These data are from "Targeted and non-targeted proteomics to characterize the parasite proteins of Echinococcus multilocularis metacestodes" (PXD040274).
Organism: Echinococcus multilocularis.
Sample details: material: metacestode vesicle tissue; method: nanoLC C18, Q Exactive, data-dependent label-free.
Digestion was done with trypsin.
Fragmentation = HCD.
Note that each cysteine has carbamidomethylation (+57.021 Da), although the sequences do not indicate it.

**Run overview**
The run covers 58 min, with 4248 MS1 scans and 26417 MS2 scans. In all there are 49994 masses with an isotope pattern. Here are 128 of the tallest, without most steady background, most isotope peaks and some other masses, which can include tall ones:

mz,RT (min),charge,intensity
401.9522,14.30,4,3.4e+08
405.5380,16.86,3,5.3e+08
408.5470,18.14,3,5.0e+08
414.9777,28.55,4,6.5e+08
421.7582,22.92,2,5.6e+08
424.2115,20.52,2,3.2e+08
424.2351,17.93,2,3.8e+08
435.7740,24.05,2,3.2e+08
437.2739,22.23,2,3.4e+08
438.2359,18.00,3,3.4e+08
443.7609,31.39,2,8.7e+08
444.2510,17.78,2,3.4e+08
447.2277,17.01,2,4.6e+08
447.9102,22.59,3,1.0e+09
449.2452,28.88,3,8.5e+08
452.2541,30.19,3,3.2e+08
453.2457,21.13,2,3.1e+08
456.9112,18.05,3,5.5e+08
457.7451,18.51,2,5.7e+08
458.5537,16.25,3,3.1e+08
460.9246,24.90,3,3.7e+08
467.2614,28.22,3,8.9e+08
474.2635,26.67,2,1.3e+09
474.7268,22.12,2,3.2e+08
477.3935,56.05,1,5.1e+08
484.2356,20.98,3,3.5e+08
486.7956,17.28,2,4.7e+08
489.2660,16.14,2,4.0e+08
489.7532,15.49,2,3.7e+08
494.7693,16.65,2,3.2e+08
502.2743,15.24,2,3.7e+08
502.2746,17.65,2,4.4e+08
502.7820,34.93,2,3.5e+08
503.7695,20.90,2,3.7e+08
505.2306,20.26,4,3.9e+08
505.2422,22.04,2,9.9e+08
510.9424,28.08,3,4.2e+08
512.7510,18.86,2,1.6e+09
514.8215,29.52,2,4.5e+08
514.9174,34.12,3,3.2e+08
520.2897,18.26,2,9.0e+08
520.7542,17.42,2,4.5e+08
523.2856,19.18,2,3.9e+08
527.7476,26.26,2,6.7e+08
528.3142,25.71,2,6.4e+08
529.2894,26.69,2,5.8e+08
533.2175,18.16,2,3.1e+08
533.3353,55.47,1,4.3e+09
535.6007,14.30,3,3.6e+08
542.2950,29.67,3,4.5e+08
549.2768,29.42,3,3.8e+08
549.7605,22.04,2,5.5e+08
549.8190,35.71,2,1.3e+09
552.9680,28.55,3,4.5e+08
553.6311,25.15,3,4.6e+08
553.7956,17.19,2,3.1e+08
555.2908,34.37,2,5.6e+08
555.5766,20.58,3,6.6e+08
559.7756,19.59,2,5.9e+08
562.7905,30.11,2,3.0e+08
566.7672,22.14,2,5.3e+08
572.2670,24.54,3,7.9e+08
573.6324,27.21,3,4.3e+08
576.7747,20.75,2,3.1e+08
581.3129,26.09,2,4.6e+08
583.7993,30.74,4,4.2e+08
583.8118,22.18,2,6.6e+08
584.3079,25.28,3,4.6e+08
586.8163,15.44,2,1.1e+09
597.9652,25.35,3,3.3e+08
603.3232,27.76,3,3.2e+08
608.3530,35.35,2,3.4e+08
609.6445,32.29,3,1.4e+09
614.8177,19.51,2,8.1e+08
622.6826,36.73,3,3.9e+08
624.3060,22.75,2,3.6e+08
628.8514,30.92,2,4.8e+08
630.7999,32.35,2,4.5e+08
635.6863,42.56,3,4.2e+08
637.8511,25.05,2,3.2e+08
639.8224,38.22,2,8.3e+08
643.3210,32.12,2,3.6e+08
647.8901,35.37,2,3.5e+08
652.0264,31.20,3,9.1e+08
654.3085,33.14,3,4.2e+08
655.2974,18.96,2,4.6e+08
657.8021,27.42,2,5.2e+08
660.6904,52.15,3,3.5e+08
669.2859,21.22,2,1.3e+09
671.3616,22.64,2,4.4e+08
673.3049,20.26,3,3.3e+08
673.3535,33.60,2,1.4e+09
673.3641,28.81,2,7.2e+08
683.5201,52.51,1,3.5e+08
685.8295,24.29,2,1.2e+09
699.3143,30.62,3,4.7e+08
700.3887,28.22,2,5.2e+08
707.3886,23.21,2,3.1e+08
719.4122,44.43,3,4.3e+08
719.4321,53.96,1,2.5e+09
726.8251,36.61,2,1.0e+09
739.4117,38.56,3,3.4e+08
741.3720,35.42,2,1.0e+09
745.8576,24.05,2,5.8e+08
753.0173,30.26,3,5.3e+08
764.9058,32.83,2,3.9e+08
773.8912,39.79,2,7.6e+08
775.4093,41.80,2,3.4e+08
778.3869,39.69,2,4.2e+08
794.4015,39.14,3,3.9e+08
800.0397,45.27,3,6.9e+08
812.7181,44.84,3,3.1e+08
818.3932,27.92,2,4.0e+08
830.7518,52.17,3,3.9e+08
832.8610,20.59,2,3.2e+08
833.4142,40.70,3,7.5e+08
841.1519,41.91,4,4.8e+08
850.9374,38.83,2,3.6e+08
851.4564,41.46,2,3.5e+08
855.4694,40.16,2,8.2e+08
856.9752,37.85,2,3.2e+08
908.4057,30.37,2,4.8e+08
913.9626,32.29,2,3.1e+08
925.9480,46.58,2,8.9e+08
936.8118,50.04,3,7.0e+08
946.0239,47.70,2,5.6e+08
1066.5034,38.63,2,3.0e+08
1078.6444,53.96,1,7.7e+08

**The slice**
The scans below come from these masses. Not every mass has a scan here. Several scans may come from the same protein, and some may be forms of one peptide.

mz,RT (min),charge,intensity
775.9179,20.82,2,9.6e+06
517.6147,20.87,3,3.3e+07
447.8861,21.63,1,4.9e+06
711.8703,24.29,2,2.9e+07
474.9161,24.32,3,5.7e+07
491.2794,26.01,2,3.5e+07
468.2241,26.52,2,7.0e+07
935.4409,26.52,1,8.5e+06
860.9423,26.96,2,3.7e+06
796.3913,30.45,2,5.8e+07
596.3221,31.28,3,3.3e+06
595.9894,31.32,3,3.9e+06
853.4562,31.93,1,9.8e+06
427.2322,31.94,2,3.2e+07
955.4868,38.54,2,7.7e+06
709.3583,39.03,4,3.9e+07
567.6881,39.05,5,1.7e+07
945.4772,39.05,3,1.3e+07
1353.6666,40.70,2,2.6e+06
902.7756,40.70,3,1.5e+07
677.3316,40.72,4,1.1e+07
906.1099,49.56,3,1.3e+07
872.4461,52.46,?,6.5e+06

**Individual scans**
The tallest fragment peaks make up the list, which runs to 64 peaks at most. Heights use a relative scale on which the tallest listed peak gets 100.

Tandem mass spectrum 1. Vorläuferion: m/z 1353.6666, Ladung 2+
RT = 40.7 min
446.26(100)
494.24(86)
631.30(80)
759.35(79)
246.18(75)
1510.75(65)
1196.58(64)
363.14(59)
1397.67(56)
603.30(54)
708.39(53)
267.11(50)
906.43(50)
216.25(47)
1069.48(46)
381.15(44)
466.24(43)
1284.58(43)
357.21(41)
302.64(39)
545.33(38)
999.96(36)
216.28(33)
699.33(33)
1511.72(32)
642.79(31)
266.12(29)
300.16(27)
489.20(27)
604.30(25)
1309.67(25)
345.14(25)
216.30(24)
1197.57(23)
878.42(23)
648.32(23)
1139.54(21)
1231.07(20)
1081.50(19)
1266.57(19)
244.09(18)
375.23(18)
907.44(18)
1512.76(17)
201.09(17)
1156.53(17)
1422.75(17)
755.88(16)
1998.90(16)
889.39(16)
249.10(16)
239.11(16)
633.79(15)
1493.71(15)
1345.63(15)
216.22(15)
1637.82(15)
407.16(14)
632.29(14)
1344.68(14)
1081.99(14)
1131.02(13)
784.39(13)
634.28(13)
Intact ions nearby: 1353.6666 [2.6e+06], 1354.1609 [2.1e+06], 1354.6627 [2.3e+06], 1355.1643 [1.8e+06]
Match: HENLHQFYSQLIGSTQDYVAEVK
Reliability: 0.99
From: Synaptic vesicle membrane protein VAT 1 (EmuJ_000935200, A0A068YH49)
Identified fragments:
246.18,y2
375.23,y3
446.26,y4
545.33,y5
708.39,y6
1139.54,y10
1196.58,y11
1309.67,y12
1422.75,y13
1637.82,y15
267.11,b2
381.15,b3
494.24,b4
631.30,b5
759.35,b6
906.43,b7
1069.48,b8
1156.53,b9
1284.58,b10
1397.67,b11
699.33,b11(2+)
1510.75,b12
755.88,b12(2+)
784.39,b13(2+)
878.42,b15(2+)
1998.90,b17
999.96,b17(2+)
1081.50,b18(2+)
1131.02,b19(2+)
1231.07,b21(2+)
357.21,y3-H2O
249.10,b2-H2O
363.14,b3-H2O
889.39,b7-NH3
1266.57,b10-H2O
1493.71,b12-NH3
239.11,a2
466.24,a4
603.30,a5
1344.68,p-H2O(2+)
201.09,internal AE
244.09,internal EN
266.12,internal HQ
300.16,internal VAE
345.14,internal TQD
407.16,internal QDY

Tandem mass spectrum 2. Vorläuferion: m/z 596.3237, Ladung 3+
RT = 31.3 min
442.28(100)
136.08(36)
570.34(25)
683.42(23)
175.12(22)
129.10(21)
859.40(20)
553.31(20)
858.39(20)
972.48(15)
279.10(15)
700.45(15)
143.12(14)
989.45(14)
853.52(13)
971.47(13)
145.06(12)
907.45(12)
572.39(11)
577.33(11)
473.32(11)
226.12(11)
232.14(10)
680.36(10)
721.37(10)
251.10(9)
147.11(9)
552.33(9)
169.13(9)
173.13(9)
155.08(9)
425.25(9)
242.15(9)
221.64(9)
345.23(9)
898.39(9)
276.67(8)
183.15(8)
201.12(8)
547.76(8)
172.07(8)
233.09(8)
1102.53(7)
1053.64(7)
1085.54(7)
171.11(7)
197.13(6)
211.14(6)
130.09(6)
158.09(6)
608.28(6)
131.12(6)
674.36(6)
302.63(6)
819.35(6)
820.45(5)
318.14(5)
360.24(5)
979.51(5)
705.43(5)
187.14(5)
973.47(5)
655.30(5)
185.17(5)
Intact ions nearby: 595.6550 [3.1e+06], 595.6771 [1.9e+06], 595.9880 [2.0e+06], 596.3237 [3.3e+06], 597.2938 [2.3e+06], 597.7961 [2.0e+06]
Match: SGEDTNKSLGLLQPLGR with an M+2 precursor
Reliability: 0.99
From: Synaptic vesicle membrane protein VAT 1 (EmuJ_000935200, A0A068YH49)
Identified fragments:
175.12,y1
232.14,y2
345.23,y3
442.28,y4
221.64,y4(2+)
570.34,y5
683.42,y6
853.52,y8
1053.64,y10
145.06,b2
819.35,b8
989.45,b10
1102.53,b11
158.09,y1-NH3
425.25,y4-NH3
553.31,y5-NH3

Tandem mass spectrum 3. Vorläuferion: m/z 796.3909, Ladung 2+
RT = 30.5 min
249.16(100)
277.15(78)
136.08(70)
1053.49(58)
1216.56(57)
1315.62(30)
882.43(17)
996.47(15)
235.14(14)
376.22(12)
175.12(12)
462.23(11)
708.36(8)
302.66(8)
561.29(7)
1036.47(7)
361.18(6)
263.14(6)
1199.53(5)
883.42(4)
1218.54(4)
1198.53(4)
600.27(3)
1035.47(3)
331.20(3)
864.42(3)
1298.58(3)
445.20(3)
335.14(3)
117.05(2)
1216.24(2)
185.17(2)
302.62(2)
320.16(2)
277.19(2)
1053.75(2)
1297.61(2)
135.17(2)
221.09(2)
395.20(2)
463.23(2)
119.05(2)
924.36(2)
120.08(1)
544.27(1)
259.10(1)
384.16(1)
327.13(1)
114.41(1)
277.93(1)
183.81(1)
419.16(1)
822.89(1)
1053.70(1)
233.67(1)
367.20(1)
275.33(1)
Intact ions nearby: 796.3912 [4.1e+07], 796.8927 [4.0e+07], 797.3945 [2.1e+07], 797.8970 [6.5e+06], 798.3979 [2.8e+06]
Match: YIVYGNSSFVTGER
Reliability: 0.99
From: Synaptic vesicle membrane protein VAT 1 (EmuJ_000935200, A0A068YH49)
Identified fragments:
175.12,y1
361.18,y3
462.23,y4
561.29,y5
708.36,y6
882.43,y8
996.47,y9
1053.49,y10
1216.56,y11
1315.62,y12
277.15,b2
376.22,b3
445.20,y4-NH3
544.27,y5-NH3
864.42,y8-H2O
1035.47,y10-H2O
1036.47,y10-NH3
1199.53,y11-NH3
600.27,y11-NH3(2+)
1297.61,y12-H2O
249.16,a2
221.09,internal YG
235.14,internal VY-CO
259.10,internal GNS
263.14,internal VY
320.16,internal VYG
335.14,internal YGN
120.08,immonium F
136.08,immonium Y

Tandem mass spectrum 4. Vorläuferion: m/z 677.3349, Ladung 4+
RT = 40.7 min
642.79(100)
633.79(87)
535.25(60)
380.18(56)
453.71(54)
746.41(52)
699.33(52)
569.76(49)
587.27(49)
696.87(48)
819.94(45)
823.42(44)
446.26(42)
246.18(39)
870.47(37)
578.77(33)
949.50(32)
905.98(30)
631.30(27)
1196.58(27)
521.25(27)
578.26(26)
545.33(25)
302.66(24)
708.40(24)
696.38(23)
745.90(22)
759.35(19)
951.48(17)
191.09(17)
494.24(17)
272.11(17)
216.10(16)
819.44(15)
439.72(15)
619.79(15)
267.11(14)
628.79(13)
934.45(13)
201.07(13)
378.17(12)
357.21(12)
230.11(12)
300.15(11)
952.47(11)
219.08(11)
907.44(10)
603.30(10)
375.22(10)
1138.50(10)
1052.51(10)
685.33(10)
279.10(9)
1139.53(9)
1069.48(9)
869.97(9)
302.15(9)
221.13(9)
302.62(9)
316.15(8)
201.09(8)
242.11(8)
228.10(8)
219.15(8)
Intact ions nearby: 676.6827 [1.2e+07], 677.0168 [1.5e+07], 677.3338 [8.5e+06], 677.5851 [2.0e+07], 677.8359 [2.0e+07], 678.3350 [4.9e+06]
The same neutral mass as scan 1, in a different charge state and at about the same time. Recurring here: scan 1's b8, b11(2+), y2, y3, y4, y5, y6 and y11.
Match: HENLHQFYSQLIGSTQDYVAEVK
Reliability: 0.99
From: Synaptic vesicle membrane protein VAT 1 (EmuJ_000935200, A0A068YH49)
Identified fragments:
246.18,y2
375.22,y3
446.26,y4
545.33,y5
708.40,y6
823.42,y7
951.48,y8
1196.58,y11
267.11,b2
494.24,b4
631.30,b5
316.15,b5(2+)
380.18,b6(2+)
453.71,b7(2+)
1069.48,b8
535.25,b8(2+)
578.77,b9(2+)
642.79,b10(2+)
699.33,b11(2+)
357.21,y3-H2O
934.45,y8-NH3
1138.50,b9-H2O
569.76,b9-H2O(2+)
633.79,b10-H2O(2+)
603.30,a5
201.09,internal AE
216.10,internal SQ
230.11,internal TQ
279.10,internal DY
300.15,internal VAE
378.17,internal DYV

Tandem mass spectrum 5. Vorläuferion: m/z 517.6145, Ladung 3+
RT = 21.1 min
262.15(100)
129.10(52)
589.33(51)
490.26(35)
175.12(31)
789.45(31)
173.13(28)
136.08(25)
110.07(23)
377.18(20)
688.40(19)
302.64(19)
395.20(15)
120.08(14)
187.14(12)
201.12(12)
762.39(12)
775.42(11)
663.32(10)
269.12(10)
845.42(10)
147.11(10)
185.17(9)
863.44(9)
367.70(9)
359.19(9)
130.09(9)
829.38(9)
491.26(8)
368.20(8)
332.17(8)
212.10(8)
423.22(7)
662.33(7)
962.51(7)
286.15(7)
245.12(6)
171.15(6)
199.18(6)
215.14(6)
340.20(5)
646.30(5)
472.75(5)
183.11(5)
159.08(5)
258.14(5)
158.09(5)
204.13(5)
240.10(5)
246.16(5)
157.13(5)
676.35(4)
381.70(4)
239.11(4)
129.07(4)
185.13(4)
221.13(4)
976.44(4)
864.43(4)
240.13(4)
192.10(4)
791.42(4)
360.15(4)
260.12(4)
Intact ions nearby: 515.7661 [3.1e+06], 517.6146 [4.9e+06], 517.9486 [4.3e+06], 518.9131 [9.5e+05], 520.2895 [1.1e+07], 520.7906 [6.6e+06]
Match: KEHPNGVTVVLDSR
Reliability: 0.99
From: Synaptic vesicle membrane protein VAT 1 (EmuJ_000935200, A0A068YH49)
Identified fragments:
175.12,y1
262.15,y2
377.18,y3
490.26,y4
589.33,y5
688.40,y6
789.45,y7
258.14,b2
395.20,b3
663.32,b6
332.17,b6(2+)
762.39,b7
381.70,b7(2+)
863.44,b8
962.51,b9
158.09,y1-NH3
245.12,y2-NH3
360.15,y3-NH3
240.13,b2-H2O
646.30,b6-NH3
845.42,b8-H2O
423.22,b8-H2O(2+)
472.75,b9-H2O(2+)
173.13,internal VT-CO
183.11,internal VT-H2O
201.12,internal VT
212.10,internal PN
269.12,internal PNG
368.20,internal PNGV
110.07,immonium H

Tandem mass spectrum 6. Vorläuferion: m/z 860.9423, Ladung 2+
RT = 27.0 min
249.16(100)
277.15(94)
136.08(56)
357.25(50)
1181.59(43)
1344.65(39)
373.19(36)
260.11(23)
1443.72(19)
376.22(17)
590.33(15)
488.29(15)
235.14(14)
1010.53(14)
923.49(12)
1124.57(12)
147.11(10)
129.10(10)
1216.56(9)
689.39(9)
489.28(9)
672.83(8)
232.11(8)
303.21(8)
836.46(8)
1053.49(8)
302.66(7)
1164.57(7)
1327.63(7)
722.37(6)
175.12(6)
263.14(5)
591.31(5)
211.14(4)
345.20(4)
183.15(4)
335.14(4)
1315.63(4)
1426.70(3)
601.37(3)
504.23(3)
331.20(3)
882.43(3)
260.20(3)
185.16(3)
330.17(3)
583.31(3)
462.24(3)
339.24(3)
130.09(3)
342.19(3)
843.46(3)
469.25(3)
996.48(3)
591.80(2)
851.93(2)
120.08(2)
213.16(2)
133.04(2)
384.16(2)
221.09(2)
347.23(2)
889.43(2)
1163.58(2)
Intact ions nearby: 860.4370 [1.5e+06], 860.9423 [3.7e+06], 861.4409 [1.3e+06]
Match: YIVYGNSSFVTGERK with an M+1 precursor
Reliability: 0.99
From: Synaptic vesicle membrane protein VAT 1 (EmuJ_000935200, A0A068YH49)
Identified fragments:
147.11,y1
303.21,y2
489.28,y4
590.33,y5
689.39,y6
836.46,y7
923.49,y8
1010.53,y9
1124.57,y10
1181.59,y11
1344.65,y12
672.83,y12(2+)
1443.72,y13
722.37,y13(2+)
277.15,b2
376.22,b3
129.10,y1-H2O
130.09,y1-NH3
1163.58,y11-H2O
1164.57,y11-NH3
1327.63,y12-NH3
1426.70,y13-NH3
249.16,a2
851.93,p-NH3(2+)
185.16,internal IV-CO
213.16,internal IV
221.09,internal YG
235.14,internal VY-CO
263.14,internal VY
335.14,internal YGN
120.08,immonium F
136.08,immonium Y

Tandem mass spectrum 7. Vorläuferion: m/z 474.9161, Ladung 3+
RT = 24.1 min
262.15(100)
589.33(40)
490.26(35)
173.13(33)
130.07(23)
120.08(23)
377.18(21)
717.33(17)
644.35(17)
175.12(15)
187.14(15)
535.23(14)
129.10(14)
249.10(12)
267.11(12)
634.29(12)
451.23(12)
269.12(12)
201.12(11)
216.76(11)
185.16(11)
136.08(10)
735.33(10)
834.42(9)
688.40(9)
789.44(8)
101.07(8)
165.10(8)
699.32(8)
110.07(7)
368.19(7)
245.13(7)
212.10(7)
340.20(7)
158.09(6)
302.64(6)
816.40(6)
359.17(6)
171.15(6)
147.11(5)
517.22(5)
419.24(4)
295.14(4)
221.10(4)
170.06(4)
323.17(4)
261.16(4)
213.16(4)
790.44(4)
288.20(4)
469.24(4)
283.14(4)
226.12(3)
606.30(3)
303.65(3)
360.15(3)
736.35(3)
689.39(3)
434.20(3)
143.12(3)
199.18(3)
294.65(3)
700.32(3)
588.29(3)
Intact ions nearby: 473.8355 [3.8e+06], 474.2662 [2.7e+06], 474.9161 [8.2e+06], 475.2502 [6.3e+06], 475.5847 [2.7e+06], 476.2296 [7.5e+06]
Relative to scan 5, this peptide measures about 128.10 Da lighter. The peaks in common include that scan's y1, y2, y3, y4, y5, y6 and y7. Shifted by that mass: that scan's b3 to 267.11 (b2 here), b6 to 535.23 (b5 here), b7 to 634.29 (b6 here), b9 to 834.42 (b8 here).
Match: EHPNGVTVVLDSR
Reliability: 0.99
From: Synaptic vesicle membrane protein VAT 1 (EmuJ_000935200, A0A068YH49)
Identified fragments:
175.12,y1
262.15,y2
377.18,y3
490.26,y4
589.33,y5
688.40,y6
789.44,y7
267.11,b2
535.23,b5
634.29,b6
834.42,b8
158.09,y1-NH3
245.13,y2-NH3
359.17,y3-H2O
360.15,y3-NH3
249.10,b2-H2O
517.22,b5-H2O
717.33,b7-H2O
816.40,b8-H2O
606.30,a6
469.24,p-NH3(3+)
173.13,internal VT-CO
185.16,internal VL-CO
201.12,internal VT
212.10,internal PN
213.16,internal VL
269.12,internal PNG
368.19,internal PNGV
110.07,immonium H

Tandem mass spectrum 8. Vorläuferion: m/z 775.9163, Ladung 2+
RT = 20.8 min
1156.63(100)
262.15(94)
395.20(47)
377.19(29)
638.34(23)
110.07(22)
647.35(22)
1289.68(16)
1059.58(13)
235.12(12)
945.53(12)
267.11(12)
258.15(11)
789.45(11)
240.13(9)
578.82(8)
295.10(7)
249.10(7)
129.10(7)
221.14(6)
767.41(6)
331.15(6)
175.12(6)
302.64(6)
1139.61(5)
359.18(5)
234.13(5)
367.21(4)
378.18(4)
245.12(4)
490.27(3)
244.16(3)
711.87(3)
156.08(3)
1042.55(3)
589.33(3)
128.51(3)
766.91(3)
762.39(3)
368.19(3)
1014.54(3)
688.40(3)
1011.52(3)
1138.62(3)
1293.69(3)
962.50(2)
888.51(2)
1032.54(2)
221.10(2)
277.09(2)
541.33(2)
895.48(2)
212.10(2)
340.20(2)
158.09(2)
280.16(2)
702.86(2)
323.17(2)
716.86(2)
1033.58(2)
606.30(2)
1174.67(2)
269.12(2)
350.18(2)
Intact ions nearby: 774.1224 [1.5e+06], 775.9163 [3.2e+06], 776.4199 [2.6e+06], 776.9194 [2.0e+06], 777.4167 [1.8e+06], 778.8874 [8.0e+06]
Same neutral mass as scan 5, at another charge and at about the same time. Shared peaks include scan 5's b7, b9, y1, y2, y4, y5, y6 and y7.
Match: KEHPNGVTVVLDSR
Reliability: 0.99
From: Synaptic vesicle membrane protein VAT 1 (EmuJ_000935200, A0A068YH49)
Identified fragments:
175.12,y1
262.15,y2
490.27,y4
589.33,y5
688.40,y6
789.45,y7
888.51,y8
945.53,y9
1059.58,y10
1156.63,y11
578.82,y11(2+)
1293.69,y12
647.35,y12(2+)
711.87,y13(2+)
258.15,b2
395.20,b3
606.30,b5
762.39,b7
962.50,b9
1174.67,b11
1289.68,b12
158.09,y1-NH3
245.12,y2-NH3
1042.55,y10-NH3
1138.62,y11-H2O
1139.61,y11-NH3
638.34,y12-H2O(2+)
702.86,y13-H2O(2+)
240.13,b2-H2O
377.19,b3-H2O
378.18,b3-NH3
367.21,a3
766.91,p-H2O(2+)
767.41,p-NH3(2+)
212.10,internal PN
235.12,internal HP
249.10,internal EH-H2O
267.11,internal EH
269.12,internal PNG
368.19,internal PNGV
110.07,immonium H

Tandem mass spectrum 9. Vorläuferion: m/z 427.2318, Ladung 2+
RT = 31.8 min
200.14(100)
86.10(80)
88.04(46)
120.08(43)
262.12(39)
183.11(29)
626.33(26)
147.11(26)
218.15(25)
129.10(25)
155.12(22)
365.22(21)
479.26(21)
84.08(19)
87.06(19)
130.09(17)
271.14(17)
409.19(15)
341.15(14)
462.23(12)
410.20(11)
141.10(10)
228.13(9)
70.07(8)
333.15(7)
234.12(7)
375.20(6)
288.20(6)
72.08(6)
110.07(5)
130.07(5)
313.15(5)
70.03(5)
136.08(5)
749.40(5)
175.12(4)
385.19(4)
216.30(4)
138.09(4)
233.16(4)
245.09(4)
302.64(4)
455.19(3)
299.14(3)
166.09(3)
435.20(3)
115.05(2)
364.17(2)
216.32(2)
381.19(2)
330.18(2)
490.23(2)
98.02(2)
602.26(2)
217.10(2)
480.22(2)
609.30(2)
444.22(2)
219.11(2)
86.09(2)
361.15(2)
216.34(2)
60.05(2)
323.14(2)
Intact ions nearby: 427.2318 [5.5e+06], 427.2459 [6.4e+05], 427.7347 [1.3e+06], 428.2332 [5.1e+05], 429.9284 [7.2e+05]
Match: NLFNFAK
Reliability: 0.99
From: Synaptic vesicle membrane protein VAT 1 (EmuJ_000935200, A0A068YH49)
Identified fragments:
147.11,y1
218.15,y2
365.22,y3
479.26,y4
626.33,y5
228.13,b2
375.20,b3
129.10,y1-H2O
130.09,y1-NH3
462.23,y4-NH3
609.30,y5-NH3
87.06,a1
200.14,a2
219.11,internal FA
234.12,internal FN-CO
262.12,internal FN
333.15,internal NFA
409.19,internal FNF
84.08,immonium K-NH3
86.10,immonium L/I
120.08,immonium F

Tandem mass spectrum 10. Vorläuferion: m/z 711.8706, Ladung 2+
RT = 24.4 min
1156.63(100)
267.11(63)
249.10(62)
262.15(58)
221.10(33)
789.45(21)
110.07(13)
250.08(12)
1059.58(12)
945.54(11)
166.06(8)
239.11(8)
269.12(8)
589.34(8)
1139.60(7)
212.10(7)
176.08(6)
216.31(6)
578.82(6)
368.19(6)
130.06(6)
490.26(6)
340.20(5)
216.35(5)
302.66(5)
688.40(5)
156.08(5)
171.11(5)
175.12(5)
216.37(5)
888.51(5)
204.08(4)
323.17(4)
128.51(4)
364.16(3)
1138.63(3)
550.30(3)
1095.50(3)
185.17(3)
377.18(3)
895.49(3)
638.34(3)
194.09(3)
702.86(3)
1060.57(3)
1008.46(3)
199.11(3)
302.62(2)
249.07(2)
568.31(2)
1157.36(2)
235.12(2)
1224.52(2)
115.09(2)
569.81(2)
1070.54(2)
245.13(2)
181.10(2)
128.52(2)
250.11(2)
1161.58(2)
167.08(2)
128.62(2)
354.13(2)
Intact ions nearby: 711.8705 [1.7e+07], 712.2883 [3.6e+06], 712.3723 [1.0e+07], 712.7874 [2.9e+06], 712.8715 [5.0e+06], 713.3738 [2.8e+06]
The same neutral mass as scan 7, in a different charge state and at about the same time. Recurring here: that scan's b2, y1, y2, y3, y4, y5, y6 and y7.
Match: EHPNGVTVVLDSR
Reliability: 0.99
From: Synaptic vesicle membrane protein VAT 1 (EmuJ_000935200, A0A068YH49)
Identified fragments:
175.12,y1
262.15,y2
377.18,y3
490.26,y4
589.34,y5
688.40,y6
789.45,y7
888.51,y8
945.54,y9
1059.58,y10
1156.63,y11
578.82,y11(2+)
267.11,b2
364.16,b3
245.13,y2-NH3
1138.63,y11-H2O
1139.60,y11-NH3
569.81,y11-H2O(2+)
638.34,y12-H2O(2+)
249.10,b2-H2O
239.11,a2
702.86,p-H2O(2+)
212.10,internal PN
235.12,internal HP
269.12,internal PNG
368.19,internal PNGV
568.31,internal PNGVTV
110.07,immonium H

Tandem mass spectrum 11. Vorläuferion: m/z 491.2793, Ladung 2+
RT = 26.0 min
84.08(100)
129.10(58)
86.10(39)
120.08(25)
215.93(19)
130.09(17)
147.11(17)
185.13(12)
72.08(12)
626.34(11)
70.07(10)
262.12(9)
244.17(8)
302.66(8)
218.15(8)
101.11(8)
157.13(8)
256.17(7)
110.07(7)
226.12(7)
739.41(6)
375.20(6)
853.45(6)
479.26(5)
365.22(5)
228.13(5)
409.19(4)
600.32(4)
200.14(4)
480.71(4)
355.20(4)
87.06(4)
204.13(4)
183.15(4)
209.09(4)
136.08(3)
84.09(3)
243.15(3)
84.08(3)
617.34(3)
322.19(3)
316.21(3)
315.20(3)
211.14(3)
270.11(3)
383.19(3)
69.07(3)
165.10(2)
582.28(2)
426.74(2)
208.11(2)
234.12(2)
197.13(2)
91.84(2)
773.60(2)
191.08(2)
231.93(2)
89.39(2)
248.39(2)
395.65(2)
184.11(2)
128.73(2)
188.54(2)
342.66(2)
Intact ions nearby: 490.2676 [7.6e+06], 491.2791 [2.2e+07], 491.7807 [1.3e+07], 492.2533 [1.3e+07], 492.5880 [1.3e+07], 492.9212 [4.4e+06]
Compared with scan 9, the neutral mass is about 128.09 Da heavier. Shared peaks include that scan's y1, y2, y3, y4 and y5.
Match: KNLFNFAK
Reliability: 0.99
From: Synaptic vesicle membrane protein VAT 1 (EmuJ_000935200, A0A068YH49)
Identified fragments:
147.11,y1
218.15,y2
365.22,y3
479.26,y4
626.34,y5
739.41,y6
853.45,y7
243.15,b2
617.34,b5
129.10,y1-H2O
130.09,y1-NH3
200.14,y2-H2O
226.12,b2-NH3
600.32,b5-NH3
101.11,a1
375.20,internal NLF
409.19,internal FNF
84.08,immonium K-NH3
86.10,immonium L/I
87.06,immonium N
120.08,immonium F

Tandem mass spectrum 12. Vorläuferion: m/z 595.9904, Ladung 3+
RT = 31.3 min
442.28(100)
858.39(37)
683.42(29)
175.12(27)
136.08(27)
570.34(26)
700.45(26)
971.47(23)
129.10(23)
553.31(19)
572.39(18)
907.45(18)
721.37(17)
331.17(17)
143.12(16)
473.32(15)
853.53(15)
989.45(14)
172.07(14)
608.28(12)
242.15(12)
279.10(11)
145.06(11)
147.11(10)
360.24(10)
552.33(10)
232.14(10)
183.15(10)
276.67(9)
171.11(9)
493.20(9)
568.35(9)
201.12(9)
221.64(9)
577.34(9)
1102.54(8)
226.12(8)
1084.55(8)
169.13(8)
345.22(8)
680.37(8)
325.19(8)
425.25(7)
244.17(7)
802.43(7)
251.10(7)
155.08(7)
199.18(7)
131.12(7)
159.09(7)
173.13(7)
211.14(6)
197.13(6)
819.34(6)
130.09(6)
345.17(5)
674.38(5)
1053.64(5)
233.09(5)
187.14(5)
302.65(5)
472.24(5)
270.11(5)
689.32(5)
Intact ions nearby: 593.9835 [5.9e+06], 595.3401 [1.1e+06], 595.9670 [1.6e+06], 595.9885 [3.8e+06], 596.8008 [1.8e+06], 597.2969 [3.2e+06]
Match: SGEDTNKSLGLLQPLGR with an M+1 precursor
Reliability: 0.99
From: Synaptic vesicle membrane protein VAT 1 (EmuJ_000935200, A0A068YH49)
Identified fragments:
175.12,y1
232.14,y2
345.22,y3
442.28,y4
221.64,y4(2+)
570.34,y5
683.42,y6
853.53,y8
1053.64,y10
145.06,b2
819.34,b8
989.45,b10
1102.54,b11
425.25,y4-NH3
553.31,y5-NH3

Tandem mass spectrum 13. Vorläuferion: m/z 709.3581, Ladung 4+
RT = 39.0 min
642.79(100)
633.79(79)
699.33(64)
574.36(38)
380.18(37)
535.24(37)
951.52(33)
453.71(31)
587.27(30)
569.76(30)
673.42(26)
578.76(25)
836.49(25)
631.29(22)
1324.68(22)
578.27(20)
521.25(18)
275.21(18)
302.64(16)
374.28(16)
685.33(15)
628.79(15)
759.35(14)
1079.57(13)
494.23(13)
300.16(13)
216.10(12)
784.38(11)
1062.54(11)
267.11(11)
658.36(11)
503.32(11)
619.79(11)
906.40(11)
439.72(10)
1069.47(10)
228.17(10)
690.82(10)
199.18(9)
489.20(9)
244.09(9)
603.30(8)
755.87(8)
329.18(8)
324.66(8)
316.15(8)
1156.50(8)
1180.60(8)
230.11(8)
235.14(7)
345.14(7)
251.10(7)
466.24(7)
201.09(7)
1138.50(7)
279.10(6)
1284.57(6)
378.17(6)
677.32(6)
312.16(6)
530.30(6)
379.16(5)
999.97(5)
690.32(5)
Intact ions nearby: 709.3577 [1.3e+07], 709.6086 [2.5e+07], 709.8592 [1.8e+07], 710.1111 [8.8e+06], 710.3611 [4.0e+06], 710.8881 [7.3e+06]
Against scan 1, the neutral mass is about 128.08 Da heavier. The peaks in common include that scan's b5, b6, b8, b10, b11(2+), b12(2+), b13(2+) and b17(2+). Shifted by that mass: that scan's y2 to 374.28 (y3 here), y3 to 503.32 (y4 here), y4 to 574.36 (y5 here), y5 to 673.42 (y6 here), y6 to 836.49 (y7 here).
Match: HENLHQFYSQLIGSTQDYVAEVKK
Reliability: 0.99
From: Synaptic vesicle membrane protein VAT 1 (EmuJ_000935200, A0A068YH49)
Identified fragments:
275.21,y2
374.28,y3
503.32,y4
574.36,y5
673.42,y6
836.49,y7
951.52,y8
1079.57,y9
1324.68,y12
267.11,b2
494.23,b4
631.29,b5
316.15,b5(2+)
759.35,b6
380.18,b6(2+)
453.71,b7(2+)
1069.47,b8
535.24,b8(2+)
1156.50,b9
578.76,b9(2+)
1284.57,b10
642.79,b10(2+)
699.33,b11(2+)
755.87,b12(2+)
784.38,b13(2+)
999.97,b17(2+)
1062.54,y9-NH3
1138.50,b9-H2O
569.76,b9-H2O(2+)
633.79,b10-H2O(2+)
690.32,b11-H2O(2+)
690.82,b11-NH3(2+)
466.24,a4
603.30,a5
201.09,internal AE
216.10,internal SQ
228.17,internal VK
230.11,internal TQ
244.09,internal EN
251.10,internal YS
279.10,internal DY
300.16,internal VAE
329.18,internal SQL
345.14,internal TQD
378.17,internal DYV
379.16,internal YSQ

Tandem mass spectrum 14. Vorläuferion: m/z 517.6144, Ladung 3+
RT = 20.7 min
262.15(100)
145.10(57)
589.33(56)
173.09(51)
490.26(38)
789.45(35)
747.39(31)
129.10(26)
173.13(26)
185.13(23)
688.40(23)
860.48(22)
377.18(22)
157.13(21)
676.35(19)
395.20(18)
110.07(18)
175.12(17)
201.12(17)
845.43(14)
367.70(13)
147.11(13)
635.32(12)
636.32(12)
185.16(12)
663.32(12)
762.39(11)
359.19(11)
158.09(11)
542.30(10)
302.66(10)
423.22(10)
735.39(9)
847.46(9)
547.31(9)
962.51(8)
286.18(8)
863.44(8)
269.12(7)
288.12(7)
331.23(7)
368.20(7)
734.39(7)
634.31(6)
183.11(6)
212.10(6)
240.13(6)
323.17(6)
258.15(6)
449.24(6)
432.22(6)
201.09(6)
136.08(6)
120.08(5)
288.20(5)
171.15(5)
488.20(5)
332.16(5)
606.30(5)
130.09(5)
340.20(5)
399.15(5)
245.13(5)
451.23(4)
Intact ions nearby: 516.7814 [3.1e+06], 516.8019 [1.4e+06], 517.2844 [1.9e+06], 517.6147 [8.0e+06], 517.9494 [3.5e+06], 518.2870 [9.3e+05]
The same precursor as scan 5 and at about the same time. Recurring here: scan 5's b9, y1, y2, y3, y4, y5, y6 and y7.
Match: KEHPNGVTVVLDSR
Reliability: 0.99
From: Synaptic vesicle membrane protein VAT 1 (EmuJ_000935200, A0A068YH49)
Identified fragments:
175.12,y1
262.15,y2
377.18,y3
490.26,y4
589.33,y5
688.40,y6
789.45,y7
258.15,b2
395.20,b3
606.30,b5
663.32,b6
332.16,b6(2+)
762.39,b7
863.44,b8
432.22,b8(2+)
962.51,b9
158.09,y1-NH3
245.13,y2-NH3
240.13,b2-H2O
845.43,b8-H2O
423.22,b8-H2O(2+)
173.13,internal VT-CO
183.11,internal VT-H2O
201.12,internal VT
212.10,internal PN
269.12,internal PNG
368.20,internal PNGV
110.07,immonium H

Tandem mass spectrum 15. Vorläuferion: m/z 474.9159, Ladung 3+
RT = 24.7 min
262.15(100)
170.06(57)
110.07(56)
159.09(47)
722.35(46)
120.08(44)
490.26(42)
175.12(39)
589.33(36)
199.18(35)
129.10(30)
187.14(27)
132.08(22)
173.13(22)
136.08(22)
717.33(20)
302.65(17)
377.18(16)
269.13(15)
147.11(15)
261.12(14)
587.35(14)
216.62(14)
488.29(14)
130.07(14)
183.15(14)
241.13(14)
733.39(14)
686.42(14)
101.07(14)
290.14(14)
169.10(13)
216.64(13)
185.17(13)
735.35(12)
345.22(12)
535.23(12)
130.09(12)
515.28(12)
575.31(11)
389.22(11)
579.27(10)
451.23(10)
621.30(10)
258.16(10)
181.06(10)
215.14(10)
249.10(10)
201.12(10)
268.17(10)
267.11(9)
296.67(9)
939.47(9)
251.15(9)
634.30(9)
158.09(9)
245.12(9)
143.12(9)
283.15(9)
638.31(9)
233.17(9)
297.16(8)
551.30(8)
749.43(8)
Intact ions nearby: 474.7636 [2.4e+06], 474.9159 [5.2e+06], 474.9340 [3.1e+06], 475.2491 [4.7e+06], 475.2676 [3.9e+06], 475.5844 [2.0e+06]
The same precursor as scan 7. Shared peaks include scan 7's b2, b5, b6, y1, y2, y3, y4 and y5.
Match: EHPNGVTVVLDSR
Reliability: 0.99
From: Synaptic vesicle membrane protein VAT 1 (EmuJ_000935200, A0A068YH49)
Identified fragments:
175.12,y1
262.15,y2
377.18,y3
490.26,y4
589.33,y5
267.11,b2
535.23,b5
634.30,b6
735.35,b7
158.09,y1-NH3
245.12,y2-NH3
249.10,b2-H2O
717.33,b7-H2O
515.28,b10-NH3(2+)
269.13,internal PNG
110.07,immonium H
Probably co-isolated: WVNSHLVVVNQK, 3+, precursor 474.93. Ions: y1 147.11, y3 389.22, y4 488.29, y5 587.35, y6 686.42

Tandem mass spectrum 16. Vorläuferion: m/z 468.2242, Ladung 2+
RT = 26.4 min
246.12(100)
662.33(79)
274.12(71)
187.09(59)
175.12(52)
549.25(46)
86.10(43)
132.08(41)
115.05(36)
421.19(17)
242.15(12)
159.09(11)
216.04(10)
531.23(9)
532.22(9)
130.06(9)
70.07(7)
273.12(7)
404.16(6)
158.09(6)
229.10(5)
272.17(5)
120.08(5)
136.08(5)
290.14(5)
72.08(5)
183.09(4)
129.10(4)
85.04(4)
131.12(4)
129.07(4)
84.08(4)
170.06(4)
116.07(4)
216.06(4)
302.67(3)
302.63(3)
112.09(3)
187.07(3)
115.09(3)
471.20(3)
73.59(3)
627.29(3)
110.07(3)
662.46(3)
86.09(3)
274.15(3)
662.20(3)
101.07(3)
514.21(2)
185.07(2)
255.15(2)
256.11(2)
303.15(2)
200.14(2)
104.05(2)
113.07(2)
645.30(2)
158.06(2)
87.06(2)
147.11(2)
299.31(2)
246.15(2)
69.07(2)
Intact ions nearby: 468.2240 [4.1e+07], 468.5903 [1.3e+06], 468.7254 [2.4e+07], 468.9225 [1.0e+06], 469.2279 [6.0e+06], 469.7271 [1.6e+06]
Match: SWIQMDR
Reliability: 0.99
From: Synaptic vesicle membrane protein VAT 1 (EmuJ_000935200, A0A068YH49)
Identified fragments:
175.12,y1
290.14,y2
421.19,y3
549.25,y4
662.33,y5
274.12,b2
158.09,y1-NH3
273.12,y2-NH3
404.16,y3-NH3
531.23,y4-H2O
532.22,y4-NH3
645.30,y5-NH3
256.11,b2-H2O
246.12,a2
242.15,internal IQ
86.10,immonium L/I
101.07,immonium Q
104.05,immonium M
112.09,immonium R-NH3
159.09,immonium W

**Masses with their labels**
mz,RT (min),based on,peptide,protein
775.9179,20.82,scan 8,KEHPNGVTVVLDSR,Synaptic vesicle membrane protein VAT 1 (A0A068YH49)
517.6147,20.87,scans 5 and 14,KEHPNGVTVVLDSR,Synaptic vesicle membrane protein VAT 1 (A0A068YH49)
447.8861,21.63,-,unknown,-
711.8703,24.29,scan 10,EHPNGVTVVLDSR,Synaptic vesicle membrane protein VAT 1 (A0A068YH49)
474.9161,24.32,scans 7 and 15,EHPNGVTVVLDSR,Synaptic vesicle membrane protein VAT 1 (A0A068YH49)
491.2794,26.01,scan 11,KNLFNFAK,Synaptic vesicle membrane protein VAT 1 (A0A068YH49)
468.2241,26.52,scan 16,SWIQMDR,Synaptic vesicle membrane protein VAT 1 (A0A068YH49)
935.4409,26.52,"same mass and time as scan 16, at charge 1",SWIQMDR,Synaptic vesicle membrane protein VAT 1 (A0A068YH49)
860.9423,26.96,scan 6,YIVYGNSSFVTGERK with an M+1 precursor,Synaptic vesicle membrane protein VAT 1 (A0A068YH49)
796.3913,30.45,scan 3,YIVYGNSSFVTGER,Synaptic vesicle membrane protein VAT 1 (A0A068YH49)
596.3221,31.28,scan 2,SGEDTNKSLGLLQPLGR with an M+2 precursor,Synaptic vesicle membrane protein VAT 1 (A0A068YH49)
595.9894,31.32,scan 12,SGEDTNKSLGLLQPLGR with an M+1 precursor,Synaptic vesicle membrane protein VAT 1 (A0A068YH49)
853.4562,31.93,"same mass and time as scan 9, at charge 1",NLFNFAK,Synaptic vesicle membrane protein VAT 1 (A0A068YH49)
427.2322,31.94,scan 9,NLFNFAK,Synaptic vesicle membrane protein VAT 1 (A0A068YH49)
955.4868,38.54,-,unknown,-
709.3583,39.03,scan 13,HENLHQFYSQLIGSTQDYVAEVKK,Synaptic vesicle membrane protein VAT 1 (A0A068YH49)
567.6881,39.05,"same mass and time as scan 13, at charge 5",HENLHQFYSQLIGSTQDYVAEVKK,Synaptic vesicle membrane protein VAT 1 (A0A068YH49)
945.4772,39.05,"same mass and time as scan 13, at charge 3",HENLHQFYSQLIGSTQDYVAEVKK,Synaptic vesicle membrane protein VAT 1 (A0A068YH49)
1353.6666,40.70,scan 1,HENLHQFYSQLIGSTQDYVAEVK,Synaptic vesicle membrane protein VAT 1 (A0A068YH49)
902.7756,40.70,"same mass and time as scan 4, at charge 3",HENLHQFYSQLIGSTQDYVAEVK,Synaptic vesicle membrane protein VAT 1 (A0A068YH49)
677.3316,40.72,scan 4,HENLHQFYSQLIGSTQDYVAEVK,Synaptic vesicle membrane protein VAT 1 (A0A068YH49)
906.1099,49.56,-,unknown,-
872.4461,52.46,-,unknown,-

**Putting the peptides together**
- Scans 1, 2, 3, 4, 5, 6, 7, 8, 9, 10, 11, 12, 13, 14, 15 and 16: 10 peptides of Synaptic vesicle membrane protein VAT 1 (EmuJ_000935200, A0A068YH49). These scans cover residues 237-319 of its 438 residues.